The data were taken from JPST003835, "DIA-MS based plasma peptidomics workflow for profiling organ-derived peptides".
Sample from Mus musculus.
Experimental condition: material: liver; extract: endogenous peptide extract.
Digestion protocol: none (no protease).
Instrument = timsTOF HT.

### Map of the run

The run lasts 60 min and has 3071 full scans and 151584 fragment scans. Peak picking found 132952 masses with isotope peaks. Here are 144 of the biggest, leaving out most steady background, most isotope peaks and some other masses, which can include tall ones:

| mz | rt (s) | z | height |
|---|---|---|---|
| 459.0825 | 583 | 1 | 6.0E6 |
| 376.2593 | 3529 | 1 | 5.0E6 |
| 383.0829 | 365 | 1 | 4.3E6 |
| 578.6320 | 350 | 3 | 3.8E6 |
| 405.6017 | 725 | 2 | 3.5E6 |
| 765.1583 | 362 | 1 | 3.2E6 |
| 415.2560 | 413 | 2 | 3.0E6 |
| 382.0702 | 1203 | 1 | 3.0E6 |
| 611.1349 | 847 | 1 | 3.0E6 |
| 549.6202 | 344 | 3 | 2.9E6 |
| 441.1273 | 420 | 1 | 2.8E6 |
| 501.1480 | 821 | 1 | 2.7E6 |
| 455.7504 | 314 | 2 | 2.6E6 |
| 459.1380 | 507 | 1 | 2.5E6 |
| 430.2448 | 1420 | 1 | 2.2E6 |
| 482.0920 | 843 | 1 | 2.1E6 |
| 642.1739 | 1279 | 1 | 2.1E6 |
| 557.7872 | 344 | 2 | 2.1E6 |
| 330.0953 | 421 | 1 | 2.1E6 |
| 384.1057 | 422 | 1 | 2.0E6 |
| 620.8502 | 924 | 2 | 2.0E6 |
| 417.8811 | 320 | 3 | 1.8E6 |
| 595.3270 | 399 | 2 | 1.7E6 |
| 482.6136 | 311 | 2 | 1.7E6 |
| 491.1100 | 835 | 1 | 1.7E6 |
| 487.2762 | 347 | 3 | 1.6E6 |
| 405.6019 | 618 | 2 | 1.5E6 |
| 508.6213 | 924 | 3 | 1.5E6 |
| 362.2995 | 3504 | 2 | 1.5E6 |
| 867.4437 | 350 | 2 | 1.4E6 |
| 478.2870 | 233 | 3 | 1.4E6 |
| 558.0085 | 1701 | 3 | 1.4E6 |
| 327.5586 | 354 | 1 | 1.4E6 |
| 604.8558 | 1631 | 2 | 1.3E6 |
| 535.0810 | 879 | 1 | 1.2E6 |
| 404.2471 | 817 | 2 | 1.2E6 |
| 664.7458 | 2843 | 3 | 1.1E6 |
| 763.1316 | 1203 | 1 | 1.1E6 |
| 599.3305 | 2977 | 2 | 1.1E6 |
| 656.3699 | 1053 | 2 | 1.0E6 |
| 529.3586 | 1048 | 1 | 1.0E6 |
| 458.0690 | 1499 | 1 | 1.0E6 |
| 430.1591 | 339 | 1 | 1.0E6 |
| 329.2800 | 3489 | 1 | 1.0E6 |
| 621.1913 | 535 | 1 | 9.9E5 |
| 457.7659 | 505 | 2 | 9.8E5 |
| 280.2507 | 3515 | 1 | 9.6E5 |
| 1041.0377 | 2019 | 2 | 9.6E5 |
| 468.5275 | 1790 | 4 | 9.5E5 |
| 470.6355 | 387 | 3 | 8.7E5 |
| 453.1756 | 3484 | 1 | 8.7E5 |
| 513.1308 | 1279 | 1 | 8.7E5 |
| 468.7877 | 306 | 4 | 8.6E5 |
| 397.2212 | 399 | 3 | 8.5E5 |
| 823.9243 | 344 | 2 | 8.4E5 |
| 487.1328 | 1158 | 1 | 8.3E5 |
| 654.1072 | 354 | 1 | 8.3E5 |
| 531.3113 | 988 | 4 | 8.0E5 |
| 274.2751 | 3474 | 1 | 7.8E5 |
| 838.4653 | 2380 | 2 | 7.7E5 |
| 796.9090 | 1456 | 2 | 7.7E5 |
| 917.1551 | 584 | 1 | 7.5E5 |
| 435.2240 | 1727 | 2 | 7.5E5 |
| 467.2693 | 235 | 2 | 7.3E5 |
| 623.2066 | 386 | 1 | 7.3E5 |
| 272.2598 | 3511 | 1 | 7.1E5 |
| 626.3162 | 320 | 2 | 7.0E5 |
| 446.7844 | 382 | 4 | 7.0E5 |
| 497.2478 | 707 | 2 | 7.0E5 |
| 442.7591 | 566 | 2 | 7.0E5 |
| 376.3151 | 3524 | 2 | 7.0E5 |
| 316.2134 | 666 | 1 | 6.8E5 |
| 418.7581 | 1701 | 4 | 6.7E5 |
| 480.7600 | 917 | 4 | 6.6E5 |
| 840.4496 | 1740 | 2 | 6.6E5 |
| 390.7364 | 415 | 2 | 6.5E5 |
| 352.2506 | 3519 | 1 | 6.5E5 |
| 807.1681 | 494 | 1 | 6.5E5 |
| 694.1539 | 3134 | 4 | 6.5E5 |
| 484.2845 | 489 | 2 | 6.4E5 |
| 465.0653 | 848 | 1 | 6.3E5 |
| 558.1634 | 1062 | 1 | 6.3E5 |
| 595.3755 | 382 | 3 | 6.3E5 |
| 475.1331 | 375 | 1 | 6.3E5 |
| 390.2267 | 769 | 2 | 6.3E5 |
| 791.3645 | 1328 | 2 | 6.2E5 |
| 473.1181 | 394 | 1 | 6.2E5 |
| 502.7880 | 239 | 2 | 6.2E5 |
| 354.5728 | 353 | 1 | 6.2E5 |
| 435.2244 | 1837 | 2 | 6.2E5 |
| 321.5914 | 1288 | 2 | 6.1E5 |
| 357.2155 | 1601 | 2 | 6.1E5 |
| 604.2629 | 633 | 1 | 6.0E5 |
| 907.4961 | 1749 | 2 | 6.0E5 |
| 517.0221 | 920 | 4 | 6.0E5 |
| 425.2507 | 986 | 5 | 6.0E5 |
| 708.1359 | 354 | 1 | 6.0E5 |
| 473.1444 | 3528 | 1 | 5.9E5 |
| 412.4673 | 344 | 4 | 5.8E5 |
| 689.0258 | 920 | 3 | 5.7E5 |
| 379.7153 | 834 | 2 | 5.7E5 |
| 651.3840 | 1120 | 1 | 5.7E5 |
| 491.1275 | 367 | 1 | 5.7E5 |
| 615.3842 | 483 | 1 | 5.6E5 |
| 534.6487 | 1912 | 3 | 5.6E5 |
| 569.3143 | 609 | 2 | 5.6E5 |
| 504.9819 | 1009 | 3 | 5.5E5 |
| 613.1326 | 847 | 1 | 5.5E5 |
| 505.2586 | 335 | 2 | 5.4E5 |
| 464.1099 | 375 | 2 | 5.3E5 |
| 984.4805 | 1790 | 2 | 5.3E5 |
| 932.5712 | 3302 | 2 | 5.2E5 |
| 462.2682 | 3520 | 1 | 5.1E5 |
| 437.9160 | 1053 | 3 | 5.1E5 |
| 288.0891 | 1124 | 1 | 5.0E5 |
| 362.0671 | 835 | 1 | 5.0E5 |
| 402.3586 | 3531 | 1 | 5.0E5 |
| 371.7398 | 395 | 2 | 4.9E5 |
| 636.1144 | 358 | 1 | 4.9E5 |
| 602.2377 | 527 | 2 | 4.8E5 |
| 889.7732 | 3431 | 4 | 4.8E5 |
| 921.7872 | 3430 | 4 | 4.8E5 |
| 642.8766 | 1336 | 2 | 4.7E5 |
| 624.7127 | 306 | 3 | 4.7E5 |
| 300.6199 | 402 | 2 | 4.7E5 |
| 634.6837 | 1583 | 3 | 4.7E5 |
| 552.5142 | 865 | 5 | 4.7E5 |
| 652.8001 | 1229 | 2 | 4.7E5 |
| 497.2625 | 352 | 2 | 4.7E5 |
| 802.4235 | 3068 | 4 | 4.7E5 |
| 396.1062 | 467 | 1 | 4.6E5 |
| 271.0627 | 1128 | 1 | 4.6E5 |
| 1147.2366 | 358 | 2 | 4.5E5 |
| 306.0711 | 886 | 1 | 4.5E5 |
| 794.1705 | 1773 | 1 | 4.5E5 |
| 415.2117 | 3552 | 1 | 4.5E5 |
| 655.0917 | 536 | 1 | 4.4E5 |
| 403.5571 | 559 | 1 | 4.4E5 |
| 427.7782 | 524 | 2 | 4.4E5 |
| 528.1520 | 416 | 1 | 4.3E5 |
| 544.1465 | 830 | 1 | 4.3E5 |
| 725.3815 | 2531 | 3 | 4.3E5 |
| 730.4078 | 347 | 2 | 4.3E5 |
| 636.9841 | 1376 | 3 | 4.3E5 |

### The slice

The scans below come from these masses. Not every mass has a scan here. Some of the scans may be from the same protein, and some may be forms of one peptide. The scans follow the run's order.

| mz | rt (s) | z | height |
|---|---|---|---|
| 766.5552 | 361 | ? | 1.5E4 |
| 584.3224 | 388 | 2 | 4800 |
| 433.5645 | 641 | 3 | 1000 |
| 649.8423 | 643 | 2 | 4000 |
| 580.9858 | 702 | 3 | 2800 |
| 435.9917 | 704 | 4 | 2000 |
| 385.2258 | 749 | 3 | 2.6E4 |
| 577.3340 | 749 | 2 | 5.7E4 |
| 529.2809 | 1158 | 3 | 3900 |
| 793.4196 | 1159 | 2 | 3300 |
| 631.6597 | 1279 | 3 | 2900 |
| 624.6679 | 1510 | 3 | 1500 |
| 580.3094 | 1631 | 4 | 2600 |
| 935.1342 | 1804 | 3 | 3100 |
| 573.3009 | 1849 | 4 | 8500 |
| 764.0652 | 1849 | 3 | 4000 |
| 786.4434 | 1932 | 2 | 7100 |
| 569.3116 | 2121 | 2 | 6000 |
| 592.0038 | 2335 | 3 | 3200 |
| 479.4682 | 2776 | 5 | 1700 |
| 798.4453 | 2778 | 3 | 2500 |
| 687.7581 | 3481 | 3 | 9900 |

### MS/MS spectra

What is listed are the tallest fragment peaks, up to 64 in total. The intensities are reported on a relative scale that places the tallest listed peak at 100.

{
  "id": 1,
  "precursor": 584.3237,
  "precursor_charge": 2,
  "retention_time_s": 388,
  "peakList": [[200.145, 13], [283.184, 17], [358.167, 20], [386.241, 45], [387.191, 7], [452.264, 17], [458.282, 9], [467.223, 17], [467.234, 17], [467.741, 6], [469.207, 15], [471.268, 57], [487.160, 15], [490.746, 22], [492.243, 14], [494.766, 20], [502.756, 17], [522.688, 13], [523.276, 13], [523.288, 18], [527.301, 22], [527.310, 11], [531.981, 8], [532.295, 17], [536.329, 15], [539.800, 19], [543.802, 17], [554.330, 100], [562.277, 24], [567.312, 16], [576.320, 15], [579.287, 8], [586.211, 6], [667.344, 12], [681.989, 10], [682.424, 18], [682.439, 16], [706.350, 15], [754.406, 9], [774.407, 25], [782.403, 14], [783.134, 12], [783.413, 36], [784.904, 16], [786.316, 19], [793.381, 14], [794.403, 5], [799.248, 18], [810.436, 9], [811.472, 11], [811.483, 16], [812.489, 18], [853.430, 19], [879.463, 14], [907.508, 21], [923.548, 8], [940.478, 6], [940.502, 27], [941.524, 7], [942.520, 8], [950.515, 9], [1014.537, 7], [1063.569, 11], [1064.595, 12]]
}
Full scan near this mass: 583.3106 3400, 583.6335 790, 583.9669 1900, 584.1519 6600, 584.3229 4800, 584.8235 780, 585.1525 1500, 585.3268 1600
Proposed sequence: NLEEKPAPAAK - secure, 99%
Ions assigned: 554.330: y6, 386.241: y4, 940.502: y9, 527.301: y10^2, 682.424: y7, 467.234: b9-17^2, 502.756: b10-17^2, 782.403: b7, 879.463: b8, 811.472: y8, 754.406: a7

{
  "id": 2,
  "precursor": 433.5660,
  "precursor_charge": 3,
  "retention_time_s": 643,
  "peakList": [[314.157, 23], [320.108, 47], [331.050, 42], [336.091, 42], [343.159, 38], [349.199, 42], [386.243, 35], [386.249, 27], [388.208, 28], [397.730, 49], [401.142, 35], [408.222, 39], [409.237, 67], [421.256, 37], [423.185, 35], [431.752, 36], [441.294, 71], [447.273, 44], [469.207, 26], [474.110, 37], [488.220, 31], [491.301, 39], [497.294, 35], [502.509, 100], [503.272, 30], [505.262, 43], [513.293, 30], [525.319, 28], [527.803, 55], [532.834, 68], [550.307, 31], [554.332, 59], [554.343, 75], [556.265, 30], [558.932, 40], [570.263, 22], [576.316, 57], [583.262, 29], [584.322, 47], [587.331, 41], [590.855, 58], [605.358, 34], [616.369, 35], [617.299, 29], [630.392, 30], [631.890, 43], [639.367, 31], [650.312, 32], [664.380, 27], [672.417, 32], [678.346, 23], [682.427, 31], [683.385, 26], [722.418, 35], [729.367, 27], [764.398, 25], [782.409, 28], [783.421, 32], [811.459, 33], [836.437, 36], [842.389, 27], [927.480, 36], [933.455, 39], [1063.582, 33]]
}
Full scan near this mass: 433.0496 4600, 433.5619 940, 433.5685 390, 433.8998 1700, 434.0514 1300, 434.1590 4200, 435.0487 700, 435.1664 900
Against scan 1, this peptide measures about 131.04 Da heavier. Shared peaks include scan 1's y4, y6, y7 and y8.
Proposed sequence: MNLEEKPAPAAK - probable, 90%
Ions assigned: 554.332: y6, 397.730: y8-17^2, 584.322: y11^2, 386.243: y4, 811.459: y8, 488.220: b4, 682.427: y7

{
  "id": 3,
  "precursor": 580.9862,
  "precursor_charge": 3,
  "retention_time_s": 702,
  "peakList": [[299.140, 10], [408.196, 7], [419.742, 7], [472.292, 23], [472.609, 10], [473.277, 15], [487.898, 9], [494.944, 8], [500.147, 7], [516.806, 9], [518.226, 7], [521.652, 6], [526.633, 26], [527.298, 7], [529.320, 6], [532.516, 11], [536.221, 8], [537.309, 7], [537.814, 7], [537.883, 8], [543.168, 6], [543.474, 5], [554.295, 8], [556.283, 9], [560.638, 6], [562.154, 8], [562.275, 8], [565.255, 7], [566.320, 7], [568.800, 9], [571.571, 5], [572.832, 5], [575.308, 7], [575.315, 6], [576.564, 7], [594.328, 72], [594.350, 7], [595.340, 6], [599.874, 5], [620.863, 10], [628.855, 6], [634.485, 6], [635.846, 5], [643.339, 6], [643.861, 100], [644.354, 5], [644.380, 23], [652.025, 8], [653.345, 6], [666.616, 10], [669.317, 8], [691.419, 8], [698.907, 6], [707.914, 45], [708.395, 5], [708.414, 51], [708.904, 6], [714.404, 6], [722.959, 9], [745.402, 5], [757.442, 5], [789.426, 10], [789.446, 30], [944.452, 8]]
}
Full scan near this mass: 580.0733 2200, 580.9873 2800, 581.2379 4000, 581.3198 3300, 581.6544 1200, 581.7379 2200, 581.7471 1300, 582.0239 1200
Proposed sequence: YYKVDENGKISRLR - probable, 90%
Ions assigned: 643.861: y11^2, 594.328: y10^2, 708.414: y12^2+i, 707.914: y12^2, 789.446: y13^2, 526.633: y13^3, 472.292: y8^2, 299.140: a2, 554.295: b4, 669.317: b5, 575.308: p-17^3, 698.907: y12-18^2

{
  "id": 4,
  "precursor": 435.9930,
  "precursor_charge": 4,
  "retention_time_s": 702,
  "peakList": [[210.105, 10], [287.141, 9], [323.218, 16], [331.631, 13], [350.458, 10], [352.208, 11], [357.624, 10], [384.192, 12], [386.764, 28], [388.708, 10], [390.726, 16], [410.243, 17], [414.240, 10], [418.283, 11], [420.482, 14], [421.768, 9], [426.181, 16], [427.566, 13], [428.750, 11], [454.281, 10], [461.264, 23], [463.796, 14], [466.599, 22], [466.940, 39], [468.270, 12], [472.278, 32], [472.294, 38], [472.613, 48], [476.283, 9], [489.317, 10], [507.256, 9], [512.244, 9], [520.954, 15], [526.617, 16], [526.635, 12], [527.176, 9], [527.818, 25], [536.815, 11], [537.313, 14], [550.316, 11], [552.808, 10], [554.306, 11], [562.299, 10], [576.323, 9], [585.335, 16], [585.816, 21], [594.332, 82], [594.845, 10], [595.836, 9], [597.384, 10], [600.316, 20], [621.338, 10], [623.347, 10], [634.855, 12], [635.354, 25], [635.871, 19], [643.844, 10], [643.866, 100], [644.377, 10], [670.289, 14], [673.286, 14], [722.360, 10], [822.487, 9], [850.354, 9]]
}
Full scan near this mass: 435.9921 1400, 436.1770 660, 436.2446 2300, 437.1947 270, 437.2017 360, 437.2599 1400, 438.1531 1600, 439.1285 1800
The same neutral mass as scan 3, at another charge and at about the same time. Recurring here: scan 3's b4, y8^2, y10^2, y11^2 and y13^3.
Proposed sequence: YYKVDENGKISRLR - secure, 99%
Ions assigned: 643.866: y11^2, 594.332: y10^2, 472.613: y12^3+i, 472.294: y8^2, 472.278: y12^3, 386.764: y6^2, 527.818: y9-18^2, 635.354: y11-17^2, 585.816: y10-17^2, 585.335: y10-18^2, 537.313: y9^2+i, 526.635: y13^3, 634.855: y11-18^2, 554.306: b4, 536.815: y9^2

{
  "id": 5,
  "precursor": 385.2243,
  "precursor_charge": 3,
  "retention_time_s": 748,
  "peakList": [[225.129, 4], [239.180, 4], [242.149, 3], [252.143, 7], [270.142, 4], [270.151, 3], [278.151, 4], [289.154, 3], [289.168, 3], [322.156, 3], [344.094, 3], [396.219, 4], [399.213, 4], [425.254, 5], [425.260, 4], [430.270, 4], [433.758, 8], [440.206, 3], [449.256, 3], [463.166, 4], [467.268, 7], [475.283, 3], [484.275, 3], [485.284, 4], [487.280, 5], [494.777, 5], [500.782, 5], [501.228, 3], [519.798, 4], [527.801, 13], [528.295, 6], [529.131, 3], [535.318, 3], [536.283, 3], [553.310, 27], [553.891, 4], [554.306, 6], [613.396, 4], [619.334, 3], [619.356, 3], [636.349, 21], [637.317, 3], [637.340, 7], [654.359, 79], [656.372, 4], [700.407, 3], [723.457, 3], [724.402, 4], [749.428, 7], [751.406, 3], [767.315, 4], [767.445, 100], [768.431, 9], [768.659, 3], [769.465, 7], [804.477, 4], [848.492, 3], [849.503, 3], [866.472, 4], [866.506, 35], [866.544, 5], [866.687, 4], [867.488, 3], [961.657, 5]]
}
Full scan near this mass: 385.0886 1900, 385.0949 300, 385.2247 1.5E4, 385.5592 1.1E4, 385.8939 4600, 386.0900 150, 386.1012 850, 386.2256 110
Proposed sequence: VSTVLTSKYR - secure, 99%
Ions assigned: 767.445: y6, 654.359: y5, 866.506: y7, 553.310: y4, 636.349: y5-18, 527.801: y9^2, 433.758: y7^2, 637.340: y5-17, 749.428: y6-18, 430.270: int. LTSK, 225.129: y3-17^2, 270.142: b3-18, 449.256: y3-17, 848.492: y7-18, 475.283: y8-18^2, 536.283: y4-17, 484.275: y8^2

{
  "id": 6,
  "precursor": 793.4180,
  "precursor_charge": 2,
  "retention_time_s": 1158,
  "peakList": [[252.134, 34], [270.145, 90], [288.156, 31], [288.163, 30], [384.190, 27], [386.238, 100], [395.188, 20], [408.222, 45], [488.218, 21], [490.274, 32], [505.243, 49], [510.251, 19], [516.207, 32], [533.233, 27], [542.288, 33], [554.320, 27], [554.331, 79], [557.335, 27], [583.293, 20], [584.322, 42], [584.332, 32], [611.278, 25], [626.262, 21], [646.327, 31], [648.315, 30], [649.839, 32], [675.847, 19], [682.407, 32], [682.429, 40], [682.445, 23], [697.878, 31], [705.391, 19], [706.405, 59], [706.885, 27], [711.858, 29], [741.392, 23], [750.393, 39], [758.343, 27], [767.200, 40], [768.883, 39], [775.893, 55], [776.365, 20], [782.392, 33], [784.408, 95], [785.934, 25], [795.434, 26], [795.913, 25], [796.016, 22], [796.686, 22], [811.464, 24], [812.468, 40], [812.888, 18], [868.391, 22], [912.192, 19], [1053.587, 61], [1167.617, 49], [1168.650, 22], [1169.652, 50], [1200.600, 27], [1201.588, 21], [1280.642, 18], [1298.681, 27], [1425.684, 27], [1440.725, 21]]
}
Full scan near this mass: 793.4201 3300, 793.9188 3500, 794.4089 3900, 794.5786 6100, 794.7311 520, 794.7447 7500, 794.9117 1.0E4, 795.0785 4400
Compared with scan 2, this peptide measures about 287.15 Da heavier. Shared peaks include that scan's y4, y6, y7, y8 and y11^2.
Proposed sequence: SSLMNLEEKPAPAAK - secure, 99%
Ions assigned: 386.238: y4, 784.408: p-18^2, 270.145: b3-18, 554.331: y6, 1053.587: y10, 505.243: a5, 1167.617: y11, 408.222: int. PAPAA, 584.322: y11^2, 682.429: y7, 516.207: b5-17, 649.839: y12^2, 646.327: b6, 288.156: b3, 697.878: y13-17^2, 711.858: b14-17^2, 533.233: b5, 758.343: b7-17, 1200.600: b11, 1298.681: y12, 811.464: y8, 741.392: y14-17^2, 488.218: int. MNLE, 675.847: b13-18^2, 1280.642: b12-17

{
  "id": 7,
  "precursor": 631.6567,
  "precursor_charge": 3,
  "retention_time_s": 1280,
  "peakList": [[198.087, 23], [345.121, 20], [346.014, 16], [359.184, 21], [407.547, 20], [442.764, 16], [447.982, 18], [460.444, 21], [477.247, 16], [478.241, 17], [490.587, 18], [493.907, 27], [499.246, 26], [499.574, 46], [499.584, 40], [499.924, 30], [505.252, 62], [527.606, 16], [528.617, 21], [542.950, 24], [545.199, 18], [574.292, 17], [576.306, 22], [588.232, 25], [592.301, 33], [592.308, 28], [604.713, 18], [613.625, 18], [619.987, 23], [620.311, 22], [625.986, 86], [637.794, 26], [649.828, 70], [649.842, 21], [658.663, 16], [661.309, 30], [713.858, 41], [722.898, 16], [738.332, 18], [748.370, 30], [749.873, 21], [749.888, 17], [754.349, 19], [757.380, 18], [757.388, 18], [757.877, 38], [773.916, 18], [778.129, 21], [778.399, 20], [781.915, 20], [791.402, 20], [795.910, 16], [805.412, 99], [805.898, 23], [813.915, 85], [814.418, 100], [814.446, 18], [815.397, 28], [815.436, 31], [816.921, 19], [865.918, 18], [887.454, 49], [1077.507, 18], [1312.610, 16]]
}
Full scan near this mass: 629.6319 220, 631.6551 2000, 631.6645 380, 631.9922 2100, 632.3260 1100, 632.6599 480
Proposed sequence: ALVKRQADGPDM(+15.99)QSLFT - probable, 90%
Ions assigned: 814.418: b15^2+i, 805.412: b15-17^2, 625.986: p-17^3, 813.915: b15^2, 649.828: b12^2, 887.454: b16^2, 713.858: b13^2, 748.370: b14-18^2, 576.306: b11^2, 757.380: b14^2

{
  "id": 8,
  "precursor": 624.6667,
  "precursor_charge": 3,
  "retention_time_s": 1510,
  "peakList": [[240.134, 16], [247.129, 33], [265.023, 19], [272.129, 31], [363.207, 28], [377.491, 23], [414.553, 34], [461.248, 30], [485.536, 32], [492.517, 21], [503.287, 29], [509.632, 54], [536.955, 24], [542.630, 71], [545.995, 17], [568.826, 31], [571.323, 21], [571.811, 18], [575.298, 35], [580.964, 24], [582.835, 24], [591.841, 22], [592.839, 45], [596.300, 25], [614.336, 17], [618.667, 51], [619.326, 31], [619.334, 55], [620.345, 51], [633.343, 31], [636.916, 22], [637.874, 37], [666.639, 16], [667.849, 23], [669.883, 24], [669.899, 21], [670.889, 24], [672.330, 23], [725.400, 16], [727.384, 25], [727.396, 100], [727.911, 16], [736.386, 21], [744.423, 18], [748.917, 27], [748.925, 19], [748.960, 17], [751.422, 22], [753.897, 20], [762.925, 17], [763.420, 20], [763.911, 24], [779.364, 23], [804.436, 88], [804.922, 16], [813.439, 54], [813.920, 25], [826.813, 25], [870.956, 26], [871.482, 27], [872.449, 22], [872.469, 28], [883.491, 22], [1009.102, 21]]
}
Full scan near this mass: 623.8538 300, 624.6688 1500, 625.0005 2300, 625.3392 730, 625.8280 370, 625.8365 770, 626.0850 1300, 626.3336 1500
Proposed sequence: QRTNPKGTISVGVDATDL - secure, 99%
Ions assigned: 727.396: b14^2, 804.436: b16-18^2, 813.439: b16^2, 620.345: b12^2, 618.667: p-18^3, 247.129: y2, 363.207: b6^2, 872.469: y17^2, 870.956: b17^2, 669.883: b13^2, 582.835: b11-18^2, 672.330: y7-18, 591.841: b11^2, 883.491: b8, 753.897: b15-18^2, 763.420: b15^2+i, 762.925: b15^2, 804.922: b16-17^2, 725.400: b6

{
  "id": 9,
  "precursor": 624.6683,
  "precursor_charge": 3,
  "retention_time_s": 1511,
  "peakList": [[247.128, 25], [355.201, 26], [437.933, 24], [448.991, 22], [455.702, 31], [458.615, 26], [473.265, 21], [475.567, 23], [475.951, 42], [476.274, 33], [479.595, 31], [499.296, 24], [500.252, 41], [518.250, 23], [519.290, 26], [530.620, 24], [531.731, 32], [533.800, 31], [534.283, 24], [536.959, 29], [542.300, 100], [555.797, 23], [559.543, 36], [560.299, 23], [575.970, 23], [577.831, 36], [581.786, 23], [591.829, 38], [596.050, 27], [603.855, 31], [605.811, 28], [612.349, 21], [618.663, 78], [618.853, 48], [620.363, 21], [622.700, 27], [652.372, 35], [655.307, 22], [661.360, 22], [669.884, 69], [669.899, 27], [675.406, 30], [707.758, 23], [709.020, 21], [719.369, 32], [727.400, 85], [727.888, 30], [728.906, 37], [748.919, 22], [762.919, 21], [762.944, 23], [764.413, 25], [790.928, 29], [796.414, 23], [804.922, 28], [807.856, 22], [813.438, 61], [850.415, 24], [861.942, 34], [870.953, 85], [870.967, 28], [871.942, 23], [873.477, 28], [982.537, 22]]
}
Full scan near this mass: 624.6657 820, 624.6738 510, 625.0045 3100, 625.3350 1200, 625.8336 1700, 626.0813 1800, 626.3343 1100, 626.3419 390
Same precursor as scan 8 and at about the same time. Recurring here: scan 8's b11^2, b13^2, b14^2, b15^2, b16^2, b17^2 and y2.
Proposed sequence: QRTNPKGTISVGVDATDL - probable, 90%
Ions assigned: 542.300: b10^2, 727.400: b14^2, 870.953: b17^2, 618.663: p-18^3, 669.884: b13^2, 813.438: b16^2, 500.252: b4, 591.829: b11^2, 861.942: b17-18^2, 804.922: b16-17^2, 247.128: y2, 764.413: b7-18, 661.360: b13-17^2, 762.919: b15^2

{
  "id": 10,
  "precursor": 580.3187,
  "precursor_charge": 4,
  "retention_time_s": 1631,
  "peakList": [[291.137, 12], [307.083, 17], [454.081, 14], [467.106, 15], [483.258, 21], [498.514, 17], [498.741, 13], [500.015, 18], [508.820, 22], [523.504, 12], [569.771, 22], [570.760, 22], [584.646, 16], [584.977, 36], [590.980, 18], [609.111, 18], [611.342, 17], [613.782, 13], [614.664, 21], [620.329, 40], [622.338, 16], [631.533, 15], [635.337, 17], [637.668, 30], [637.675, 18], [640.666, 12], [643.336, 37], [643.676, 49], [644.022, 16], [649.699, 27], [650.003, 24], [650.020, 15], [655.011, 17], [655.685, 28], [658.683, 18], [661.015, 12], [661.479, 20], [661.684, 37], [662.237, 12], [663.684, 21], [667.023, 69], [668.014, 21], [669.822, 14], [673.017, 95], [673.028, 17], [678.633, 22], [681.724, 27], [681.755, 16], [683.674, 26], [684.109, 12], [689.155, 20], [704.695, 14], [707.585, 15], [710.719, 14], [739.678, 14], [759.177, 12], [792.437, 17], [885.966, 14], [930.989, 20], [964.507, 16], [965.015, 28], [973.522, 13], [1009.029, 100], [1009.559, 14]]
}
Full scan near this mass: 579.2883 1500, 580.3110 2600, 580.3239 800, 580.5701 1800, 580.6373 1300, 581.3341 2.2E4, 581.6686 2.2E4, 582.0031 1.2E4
Proposed sequence: not identified

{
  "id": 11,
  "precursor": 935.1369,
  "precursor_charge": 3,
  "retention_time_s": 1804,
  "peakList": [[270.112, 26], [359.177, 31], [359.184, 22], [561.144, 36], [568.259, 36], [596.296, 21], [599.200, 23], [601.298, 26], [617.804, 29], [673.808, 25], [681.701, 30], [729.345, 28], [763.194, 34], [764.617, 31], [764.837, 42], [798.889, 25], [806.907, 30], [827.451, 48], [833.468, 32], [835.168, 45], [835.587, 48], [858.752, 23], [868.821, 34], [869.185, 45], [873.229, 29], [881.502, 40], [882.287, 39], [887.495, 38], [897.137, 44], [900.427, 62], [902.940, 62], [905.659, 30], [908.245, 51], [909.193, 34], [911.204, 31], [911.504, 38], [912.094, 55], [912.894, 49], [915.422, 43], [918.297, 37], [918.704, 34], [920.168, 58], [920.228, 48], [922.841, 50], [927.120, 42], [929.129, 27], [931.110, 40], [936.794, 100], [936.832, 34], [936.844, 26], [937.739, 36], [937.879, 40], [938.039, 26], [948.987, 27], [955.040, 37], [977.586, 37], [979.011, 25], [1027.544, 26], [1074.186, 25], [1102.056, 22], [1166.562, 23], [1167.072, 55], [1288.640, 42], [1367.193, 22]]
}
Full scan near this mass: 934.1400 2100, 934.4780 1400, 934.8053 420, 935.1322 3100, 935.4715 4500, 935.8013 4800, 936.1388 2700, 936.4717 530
Proposed sequence: NIMIEPQSTRKAQDFHWLTRSNM - probable, 90%
Ions assigned: 1167.072: y19^2+i, 1288.640: y21^2, 359.177: b3, 806.907: b14^2, 948.987: b16^2, 929.129: p-18^3, 601.298: b5, 1166.562: y19^2, 1102.056: y18^2, 596.296: y9^2

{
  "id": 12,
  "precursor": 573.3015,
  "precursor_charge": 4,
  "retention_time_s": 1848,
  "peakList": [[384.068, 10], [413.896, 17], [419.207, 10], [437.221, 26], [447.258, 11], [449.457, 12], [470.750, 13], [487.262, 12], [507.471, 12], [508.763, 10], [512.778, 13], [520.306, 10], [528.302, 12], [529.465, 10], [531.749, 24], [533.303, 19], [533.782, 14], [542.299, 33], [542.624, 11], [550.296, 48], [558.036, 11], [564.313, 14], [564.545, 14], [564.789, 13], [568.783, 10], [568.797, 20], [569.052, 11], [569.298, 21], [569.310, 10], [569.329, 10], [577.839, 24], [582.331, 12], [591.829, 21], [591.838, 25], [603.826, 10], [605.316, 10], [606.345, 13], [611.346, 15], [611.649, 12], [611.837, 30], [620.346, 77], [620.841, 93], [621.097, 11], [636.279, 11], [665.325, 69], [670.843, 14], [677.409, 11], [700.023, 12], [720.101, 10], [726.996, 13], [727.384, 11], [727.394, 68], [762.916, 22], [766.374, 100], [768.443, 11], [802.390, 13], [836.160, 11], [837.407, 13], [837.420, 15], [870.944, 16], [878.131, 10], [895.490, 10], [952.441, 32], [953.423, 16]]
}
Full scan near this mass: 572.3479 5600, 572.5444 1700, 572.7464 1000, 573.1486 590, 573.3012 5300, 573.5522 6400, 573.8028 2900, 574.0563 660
Against scan 9, the neutral mass is about 418.19 Da heavier. Recurring here: that scan's b10^2, b11^2, b14^2, b15^2 and b17^2. Shifted by that mass: scan 9's y2 to 665.325 (y5 here).
Proposed sequence: QRTNPKGTISVGVDATDLFDR - probable, 90%
Ions assigned: 766.374: y6, 620.346: b12^2, 665.325: y5, 727.394: b14^2, 550.296: y4, 542.299: b10^2, 952.441: y8, 611.837: b12-17^2, 437.221: y3, 762.916: b15^2, 569.298: p-17^4+i, 591.829: b11^2, 568.797: p-18^4, 533.303: b10-18^2, 413.896: b12^3, 870.944: b17^2, 611.346: b12-18^2, 533.782: b10-17^2, 837.407: y7, 542.624: b16^3, 569.052: p-17^4, 419.207: y7^2

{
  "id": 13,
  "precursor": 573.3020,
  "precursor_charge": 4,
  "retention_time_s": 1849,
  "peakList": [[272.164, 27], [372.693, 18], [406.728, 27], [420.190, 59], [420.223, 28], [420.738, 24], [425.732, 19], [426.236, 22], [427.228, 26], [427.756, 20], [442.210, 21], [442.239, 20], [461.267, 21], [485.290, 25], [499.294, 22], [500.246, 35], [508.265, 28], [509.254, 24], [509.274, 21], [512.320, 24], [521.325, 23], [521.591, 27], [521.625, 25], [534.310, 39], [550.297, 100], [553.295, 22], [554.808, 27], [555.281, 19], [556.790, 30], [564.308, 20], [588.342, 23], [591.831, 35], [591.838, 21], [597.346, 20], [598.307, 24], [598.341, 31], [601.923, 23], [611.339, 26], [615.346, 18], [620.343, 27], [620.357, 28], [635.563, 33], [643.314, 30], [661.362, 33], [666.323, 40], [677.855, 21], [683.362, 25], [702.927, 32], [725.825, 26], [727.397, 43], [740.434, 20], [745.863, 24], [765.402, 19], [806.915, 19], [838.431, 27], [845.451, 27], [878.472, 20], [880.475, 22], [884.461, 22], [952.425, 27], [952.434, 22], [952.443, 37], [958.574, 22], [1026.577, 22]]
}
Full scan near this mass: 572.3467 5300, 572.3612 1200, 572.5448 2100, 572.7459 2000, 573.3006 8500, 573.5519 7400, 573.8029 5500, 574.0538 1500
Same precursor as scan 12 and at about the same time. Shared peaks include scan 12's b11^2, b12^2, y4 and y8.
Proposed sequence: QRTNPKGTISVGVDATDLFDR - probable, 90%
Ions assigned: 550.297: y4, 420.190: y3-17, 591.831: b11^2, 661.362: b13-17^2, 620.343: b12^2, 838.431: y16-18^2, 611.339: b12-18^2, 952.434: y8, 442.239: b8^2, 765.402: b7-17

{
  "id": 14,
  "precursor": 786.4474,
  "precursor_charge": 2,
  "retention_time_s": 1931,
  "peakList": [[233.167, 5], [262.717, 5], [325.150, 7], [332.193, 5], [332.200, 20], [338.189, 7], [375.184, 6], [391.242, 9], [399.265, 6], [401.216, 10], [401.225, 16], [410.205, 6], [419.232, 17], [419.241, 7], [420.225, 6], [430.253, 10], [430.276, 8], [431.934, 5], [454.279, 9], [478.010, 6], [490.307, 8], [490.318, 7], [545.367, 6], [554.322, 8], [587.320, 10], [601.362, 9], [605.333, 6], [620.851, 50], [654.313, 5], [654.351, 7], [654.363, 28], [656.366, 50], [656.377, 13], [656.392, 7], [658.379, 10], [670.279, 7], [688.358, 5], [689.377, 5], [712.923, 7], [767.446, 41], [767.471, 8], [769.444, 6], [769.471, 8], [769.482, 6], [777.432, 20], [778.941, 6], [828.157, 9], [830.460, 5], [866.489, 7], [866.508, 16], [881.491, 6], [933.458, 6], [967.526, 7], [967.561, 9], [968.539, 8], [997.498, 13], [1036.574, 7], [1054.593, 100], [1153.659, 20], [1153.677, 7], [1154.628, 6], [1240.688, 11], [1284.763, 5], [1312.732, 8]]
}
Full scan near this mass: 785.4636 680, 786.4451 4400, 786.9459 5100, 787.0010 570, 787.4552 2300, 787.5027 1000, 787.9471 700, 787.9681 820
Proposed sequence: FLASVSTVLTSKYR - uncertain, 50%; else FIASVSTVLTSKYR - uncertain, 50%
I/L variants: identical fragment masses.
Ions assigned (first sequence): 1054.593: y9, 620.851: y11^2, 656.366: y12^2, 767.446: y6, 654.363: y5, 1153.659: y10, 332.200: b3, 777.432: p-18^2, 419.232: b4, 866.508: y7, 1240.688: y11, 401.216: b4-18, 587.320: b6-18, 967.561: y8, 1036.574: y9-18, 605.333: b6, 233.167: a2, 688.358: b7-18

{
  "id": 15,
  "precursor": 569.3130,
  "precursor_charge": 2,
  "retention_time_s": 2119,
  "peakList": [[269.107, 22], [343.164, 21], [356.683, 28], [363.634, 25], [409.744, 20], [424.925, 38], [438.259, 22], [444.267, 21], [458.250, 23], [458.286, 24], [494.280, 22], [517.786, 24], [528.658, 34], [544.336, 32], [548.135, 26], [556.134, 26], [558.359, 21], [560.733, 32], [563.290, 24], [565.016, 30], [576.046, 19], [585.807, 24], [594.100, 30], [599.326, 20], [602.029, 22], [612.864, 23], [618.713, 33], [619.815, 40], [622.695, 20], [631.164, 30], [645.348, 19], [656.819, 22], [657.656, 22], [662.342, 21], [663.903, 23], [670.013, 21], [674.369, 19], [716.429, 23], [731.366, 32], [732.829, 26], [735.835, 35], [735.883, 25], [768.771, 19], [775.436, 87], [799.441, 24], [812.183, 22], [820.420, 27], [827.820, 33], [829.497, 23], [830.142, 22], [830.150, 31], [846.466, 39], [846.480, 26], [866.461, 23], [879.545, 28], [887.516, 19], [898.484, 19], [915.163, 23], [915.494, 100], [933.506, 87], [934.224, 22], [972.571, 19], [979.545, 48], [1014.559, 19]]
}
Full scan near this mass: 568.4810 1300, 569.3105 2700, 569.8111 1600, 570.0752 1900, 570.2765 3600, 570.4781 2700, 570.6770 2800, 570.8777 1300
Proposed sequence: ASLDKFLASVS - uncertain, 50%; else ASLDKFIASVS - uncertain, 50%
I/L variants: identical fragment masses.
Ions assigned (first sequence): 915.494: b9-18, 775.436: b7, 933.506: b9, 979.545: y9, 846.466: b8, 458.250: b9-18^2, 866.461: y8, 662.342: b6, 1014.559: b10-18

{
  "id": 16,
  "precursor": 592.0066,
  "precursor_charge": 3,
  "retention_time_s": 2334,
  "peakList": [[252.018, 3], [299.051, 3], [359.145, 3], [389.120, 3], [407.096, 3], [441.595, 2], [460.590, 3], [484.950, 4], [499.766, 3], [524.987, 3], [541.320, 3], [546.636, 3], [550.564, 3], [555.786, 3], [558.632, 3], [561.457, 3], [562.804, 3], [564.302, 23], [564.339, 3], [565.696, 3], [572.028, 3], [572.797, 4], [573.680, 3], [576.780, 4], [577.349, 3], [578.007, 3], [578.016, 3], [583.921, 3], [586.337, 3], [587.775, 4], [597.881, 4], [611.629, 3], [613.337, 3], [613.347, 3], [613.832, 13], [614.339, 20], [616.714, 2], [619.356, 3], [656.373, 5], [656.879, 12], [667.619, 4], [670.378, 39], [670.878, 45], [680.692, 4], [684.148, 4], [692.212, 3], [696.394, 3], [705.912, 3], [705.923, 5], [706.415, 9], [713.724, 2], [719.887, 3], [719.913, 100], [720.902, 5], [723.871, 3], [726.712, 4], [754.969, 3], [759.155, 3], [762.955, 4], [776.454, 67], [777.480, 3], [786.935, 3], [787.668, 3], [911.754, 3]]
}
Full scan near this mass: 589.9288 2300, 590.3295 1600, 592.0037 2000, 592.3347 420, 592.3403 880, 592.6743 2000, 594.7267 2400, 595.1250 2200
Proposed sequence: AARSRALQSADVIVLFG - probable, 90%
Ions assigned: 719.913: b14^2, 776.454: b15^2, 670.878: b13^2+i, 670.378: b13^2, 564.302: b11^2, 614.339: b12^2+i, 613.832: b12^2, 555.786: b11-17^2, 586.337: p-17^3, 613.347: b6

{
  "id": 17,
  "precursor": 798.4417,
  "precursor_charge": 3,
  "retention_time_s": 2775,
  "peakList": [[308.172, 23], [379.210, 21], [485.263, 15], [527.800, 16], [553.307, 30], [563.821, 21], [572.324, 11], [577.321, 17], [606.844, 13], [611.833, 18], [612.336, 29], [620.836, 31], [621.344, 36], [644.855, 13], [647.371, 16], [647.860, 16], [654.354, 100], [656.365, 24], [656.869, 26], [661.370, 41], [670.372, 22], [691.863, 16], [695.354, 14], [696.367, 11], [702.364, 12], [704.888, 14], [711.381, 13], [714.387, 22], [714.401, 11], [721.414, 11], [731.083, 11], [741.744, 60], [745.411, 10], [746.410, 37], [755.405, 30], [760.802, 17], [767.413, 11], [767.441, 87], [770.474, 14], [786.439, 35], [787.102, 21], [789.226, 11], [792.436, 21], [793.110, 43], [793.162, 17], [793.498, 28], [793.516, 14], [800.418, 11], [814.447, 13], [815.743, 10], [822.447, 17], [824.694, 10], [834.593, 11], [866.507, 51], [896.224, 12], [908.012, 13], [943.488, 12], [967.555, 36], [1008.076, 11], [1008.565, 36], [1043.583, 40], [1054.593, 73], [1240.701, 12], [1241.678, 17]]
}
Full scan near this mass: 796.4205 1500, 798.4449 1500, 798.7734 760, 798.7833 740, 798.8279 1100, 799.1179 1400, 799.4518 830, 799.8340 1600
Proposed sequence: AVHASLDKFLASVSTVLTSKYR - uncertain, 50%; else AVHASLDKFIASVSTVLTSKYR - uncertain, 50%
I/L variants: identical fragment masses.
Ions assigned (first sequence): 654.354: y5, 767.441: y6, 1054.593: y9, 741.744: y20^3, 866.507: y7, 661.370: b13-18^2, 1043.583: y19^2, 967.555: y8, 621.344: b12^2+i, 786.439: y14^2, 620.836: b12^2, 755.405: b15-18^2, 553.307: y4, 612.336: b12-17^2, 656.869: y12^2+i, 656.365: y12^2, 308.172: b3, 670.372: b13^2, 379.210: b4, 792.436: p-18^3, 611.833: b12-18^2, 577.321: b11^2, 822.447: b8, 647.371: y12-18^2, 527.800: y9^2, 647.860: y12-17^2, 485.263: b9^2, 704.888: b14-18^2, 908.012: y16^2, 1240.701: y11, 1008.076: y18^2

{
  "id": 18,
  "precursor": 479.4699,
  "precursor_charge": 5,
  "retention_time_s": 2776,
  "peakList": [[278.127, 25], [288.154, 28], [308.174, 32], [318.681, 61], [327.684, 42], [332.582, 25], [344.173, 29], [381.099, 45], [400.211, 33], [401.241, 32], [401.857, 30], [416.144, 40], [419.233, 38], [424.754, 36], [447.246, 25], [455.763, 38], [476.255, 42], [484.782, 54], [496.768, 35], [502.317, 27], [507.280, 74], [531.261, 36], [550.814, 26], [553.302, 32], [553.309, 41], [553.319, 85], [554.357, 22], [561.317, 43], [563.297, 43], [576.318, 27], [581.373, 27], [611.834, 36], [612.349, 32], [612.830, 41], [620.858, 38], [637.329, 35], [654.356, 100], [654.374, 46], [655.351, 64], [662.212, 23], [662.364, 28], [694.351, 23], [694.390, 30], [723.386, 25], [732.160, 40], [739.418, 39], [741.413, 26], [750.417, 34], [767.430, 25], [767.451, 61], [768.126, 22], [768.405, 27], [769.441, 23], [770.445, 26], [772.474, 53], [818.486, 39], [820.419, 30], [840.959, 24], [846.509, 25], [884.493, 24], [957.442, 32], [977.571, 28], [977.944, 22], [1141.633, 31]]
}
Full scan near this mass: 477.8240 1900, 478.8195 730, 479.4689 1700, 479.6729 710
Proposed sequence: AVHASLDKFLASVSTVLTSKYR - uncertain, 45%; else AVHASLDKFIASVSTVLTSKYR - uncertain, 45%
I/L variants: identical fragment masses.
Ions assigned (first sequence): 654.356: y5, 318.681: y5-18^2, 767.451: y6, 561.317: b6-18, 327.684: y5^2, 476.255: b14^3, 553.309: y4, 620.858: y11^2, 424.754: y7-18^2, 611.834: b12-18^2, 637.329: y5-17, 750.417: y6-17, 308.174: b3, 401.241: int. STVL, 288.154: int. VST, 447.246: b13^3, 694.351: b7

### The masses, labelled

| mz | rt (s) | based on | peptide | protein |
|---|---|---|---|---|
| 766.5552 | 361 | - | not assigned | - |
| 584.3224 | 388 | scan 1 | NLEEKPAPAAK | Apoa2 |
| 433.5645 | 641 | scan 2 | MNLEEKPAPAAK | Apoa2 |
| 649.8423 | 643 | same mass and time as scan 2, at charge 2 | MNLEEKPAPAAK | Apoa2 |
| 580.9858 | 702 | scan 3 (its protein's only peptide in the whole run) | YYKVDENGKISRLR | Rps27a (rests on one peptide) |
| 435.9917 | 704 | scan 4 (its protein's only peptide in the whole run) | YYKVDENGKISRLR | Rps27a (rests on one peptide) |
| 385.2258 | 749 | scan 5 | VSTVLTSKYR | Hba (or a close relative) |
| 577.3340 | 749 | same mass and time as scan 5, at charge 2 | VSTVLTSKYR | Hba (or a close relative) |
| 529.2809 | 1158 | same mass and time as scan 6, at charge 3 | SSLMNLEEKPAPAAK | Apoa2 |
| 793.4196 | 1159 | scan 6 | SSLMNLEEKPAPAAK | Apoa2 |
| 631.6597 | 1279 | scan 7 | ALVKRQADGPDM(+15.99)QSLFT | Apoa2 |
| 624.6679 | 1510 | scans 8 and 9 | QRTNPKGTISVGVDATDL | Dnajc11 |
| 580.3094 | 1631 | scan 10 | not assigned | - |
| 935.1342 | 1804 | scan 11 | NIMIEPQSTRKAQDFHWLTRSNM | Hacl1 |
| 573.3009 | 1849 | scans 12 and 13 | QRTNPKGTISVGVDATDLFDR | Dnajc11 |
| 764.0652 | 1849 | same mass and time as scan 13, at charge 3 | QRTNPKGTISVGVDATDLFDR | Dnajc11 |
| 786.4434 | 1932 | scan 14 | FLASVSTVLTSKYR (I or L uncertain) | Hba (or a close relative) |
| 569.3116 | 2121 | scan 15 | ASLDKFLASVS (I or L uncertain) | Hba (or a close relative) |
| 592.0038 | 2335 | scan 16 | AARSRALQSADVIVLFG | Hacl1 |
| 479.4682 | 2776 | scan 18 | AVHASLDKFLASVSTVLTSKYR (I or L uncertain) | Hba (or a close relative) |
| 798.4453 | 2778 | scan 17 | AVHASLDKFLASVSTVLTSKYR (I or L uncertain) | Hba (or a close relative) |
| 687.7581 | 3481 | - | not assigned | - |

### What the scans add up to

- Scans 1, 2, 6 and 7: 4 peptides of Apolipoprotein A-II (Apoa2, P09813). These scans cover residues 19-35 and 88-102 of its 102 residues.
- Scans 5, 14, 15, 17 and 18: 4 peptides of Hemoglobin subunit alpha (Hba, P01942). These scans cover residues 121-142 of its 142 residues.
- Scans 8, 9, 12 and 13: 2 peptides of DnaJ homolog subfamily C member 11 (Dnajc11, Q5U458). These scans cover residues 121-141 of its 559 residues.
- Scans 11 and 16: 2 peptides of 2-hydroxyacyl-CoA lyase 1 (Hacl1, Q9QXE0). These scans cover residues 267-283 and 559-581 of its 581 residues.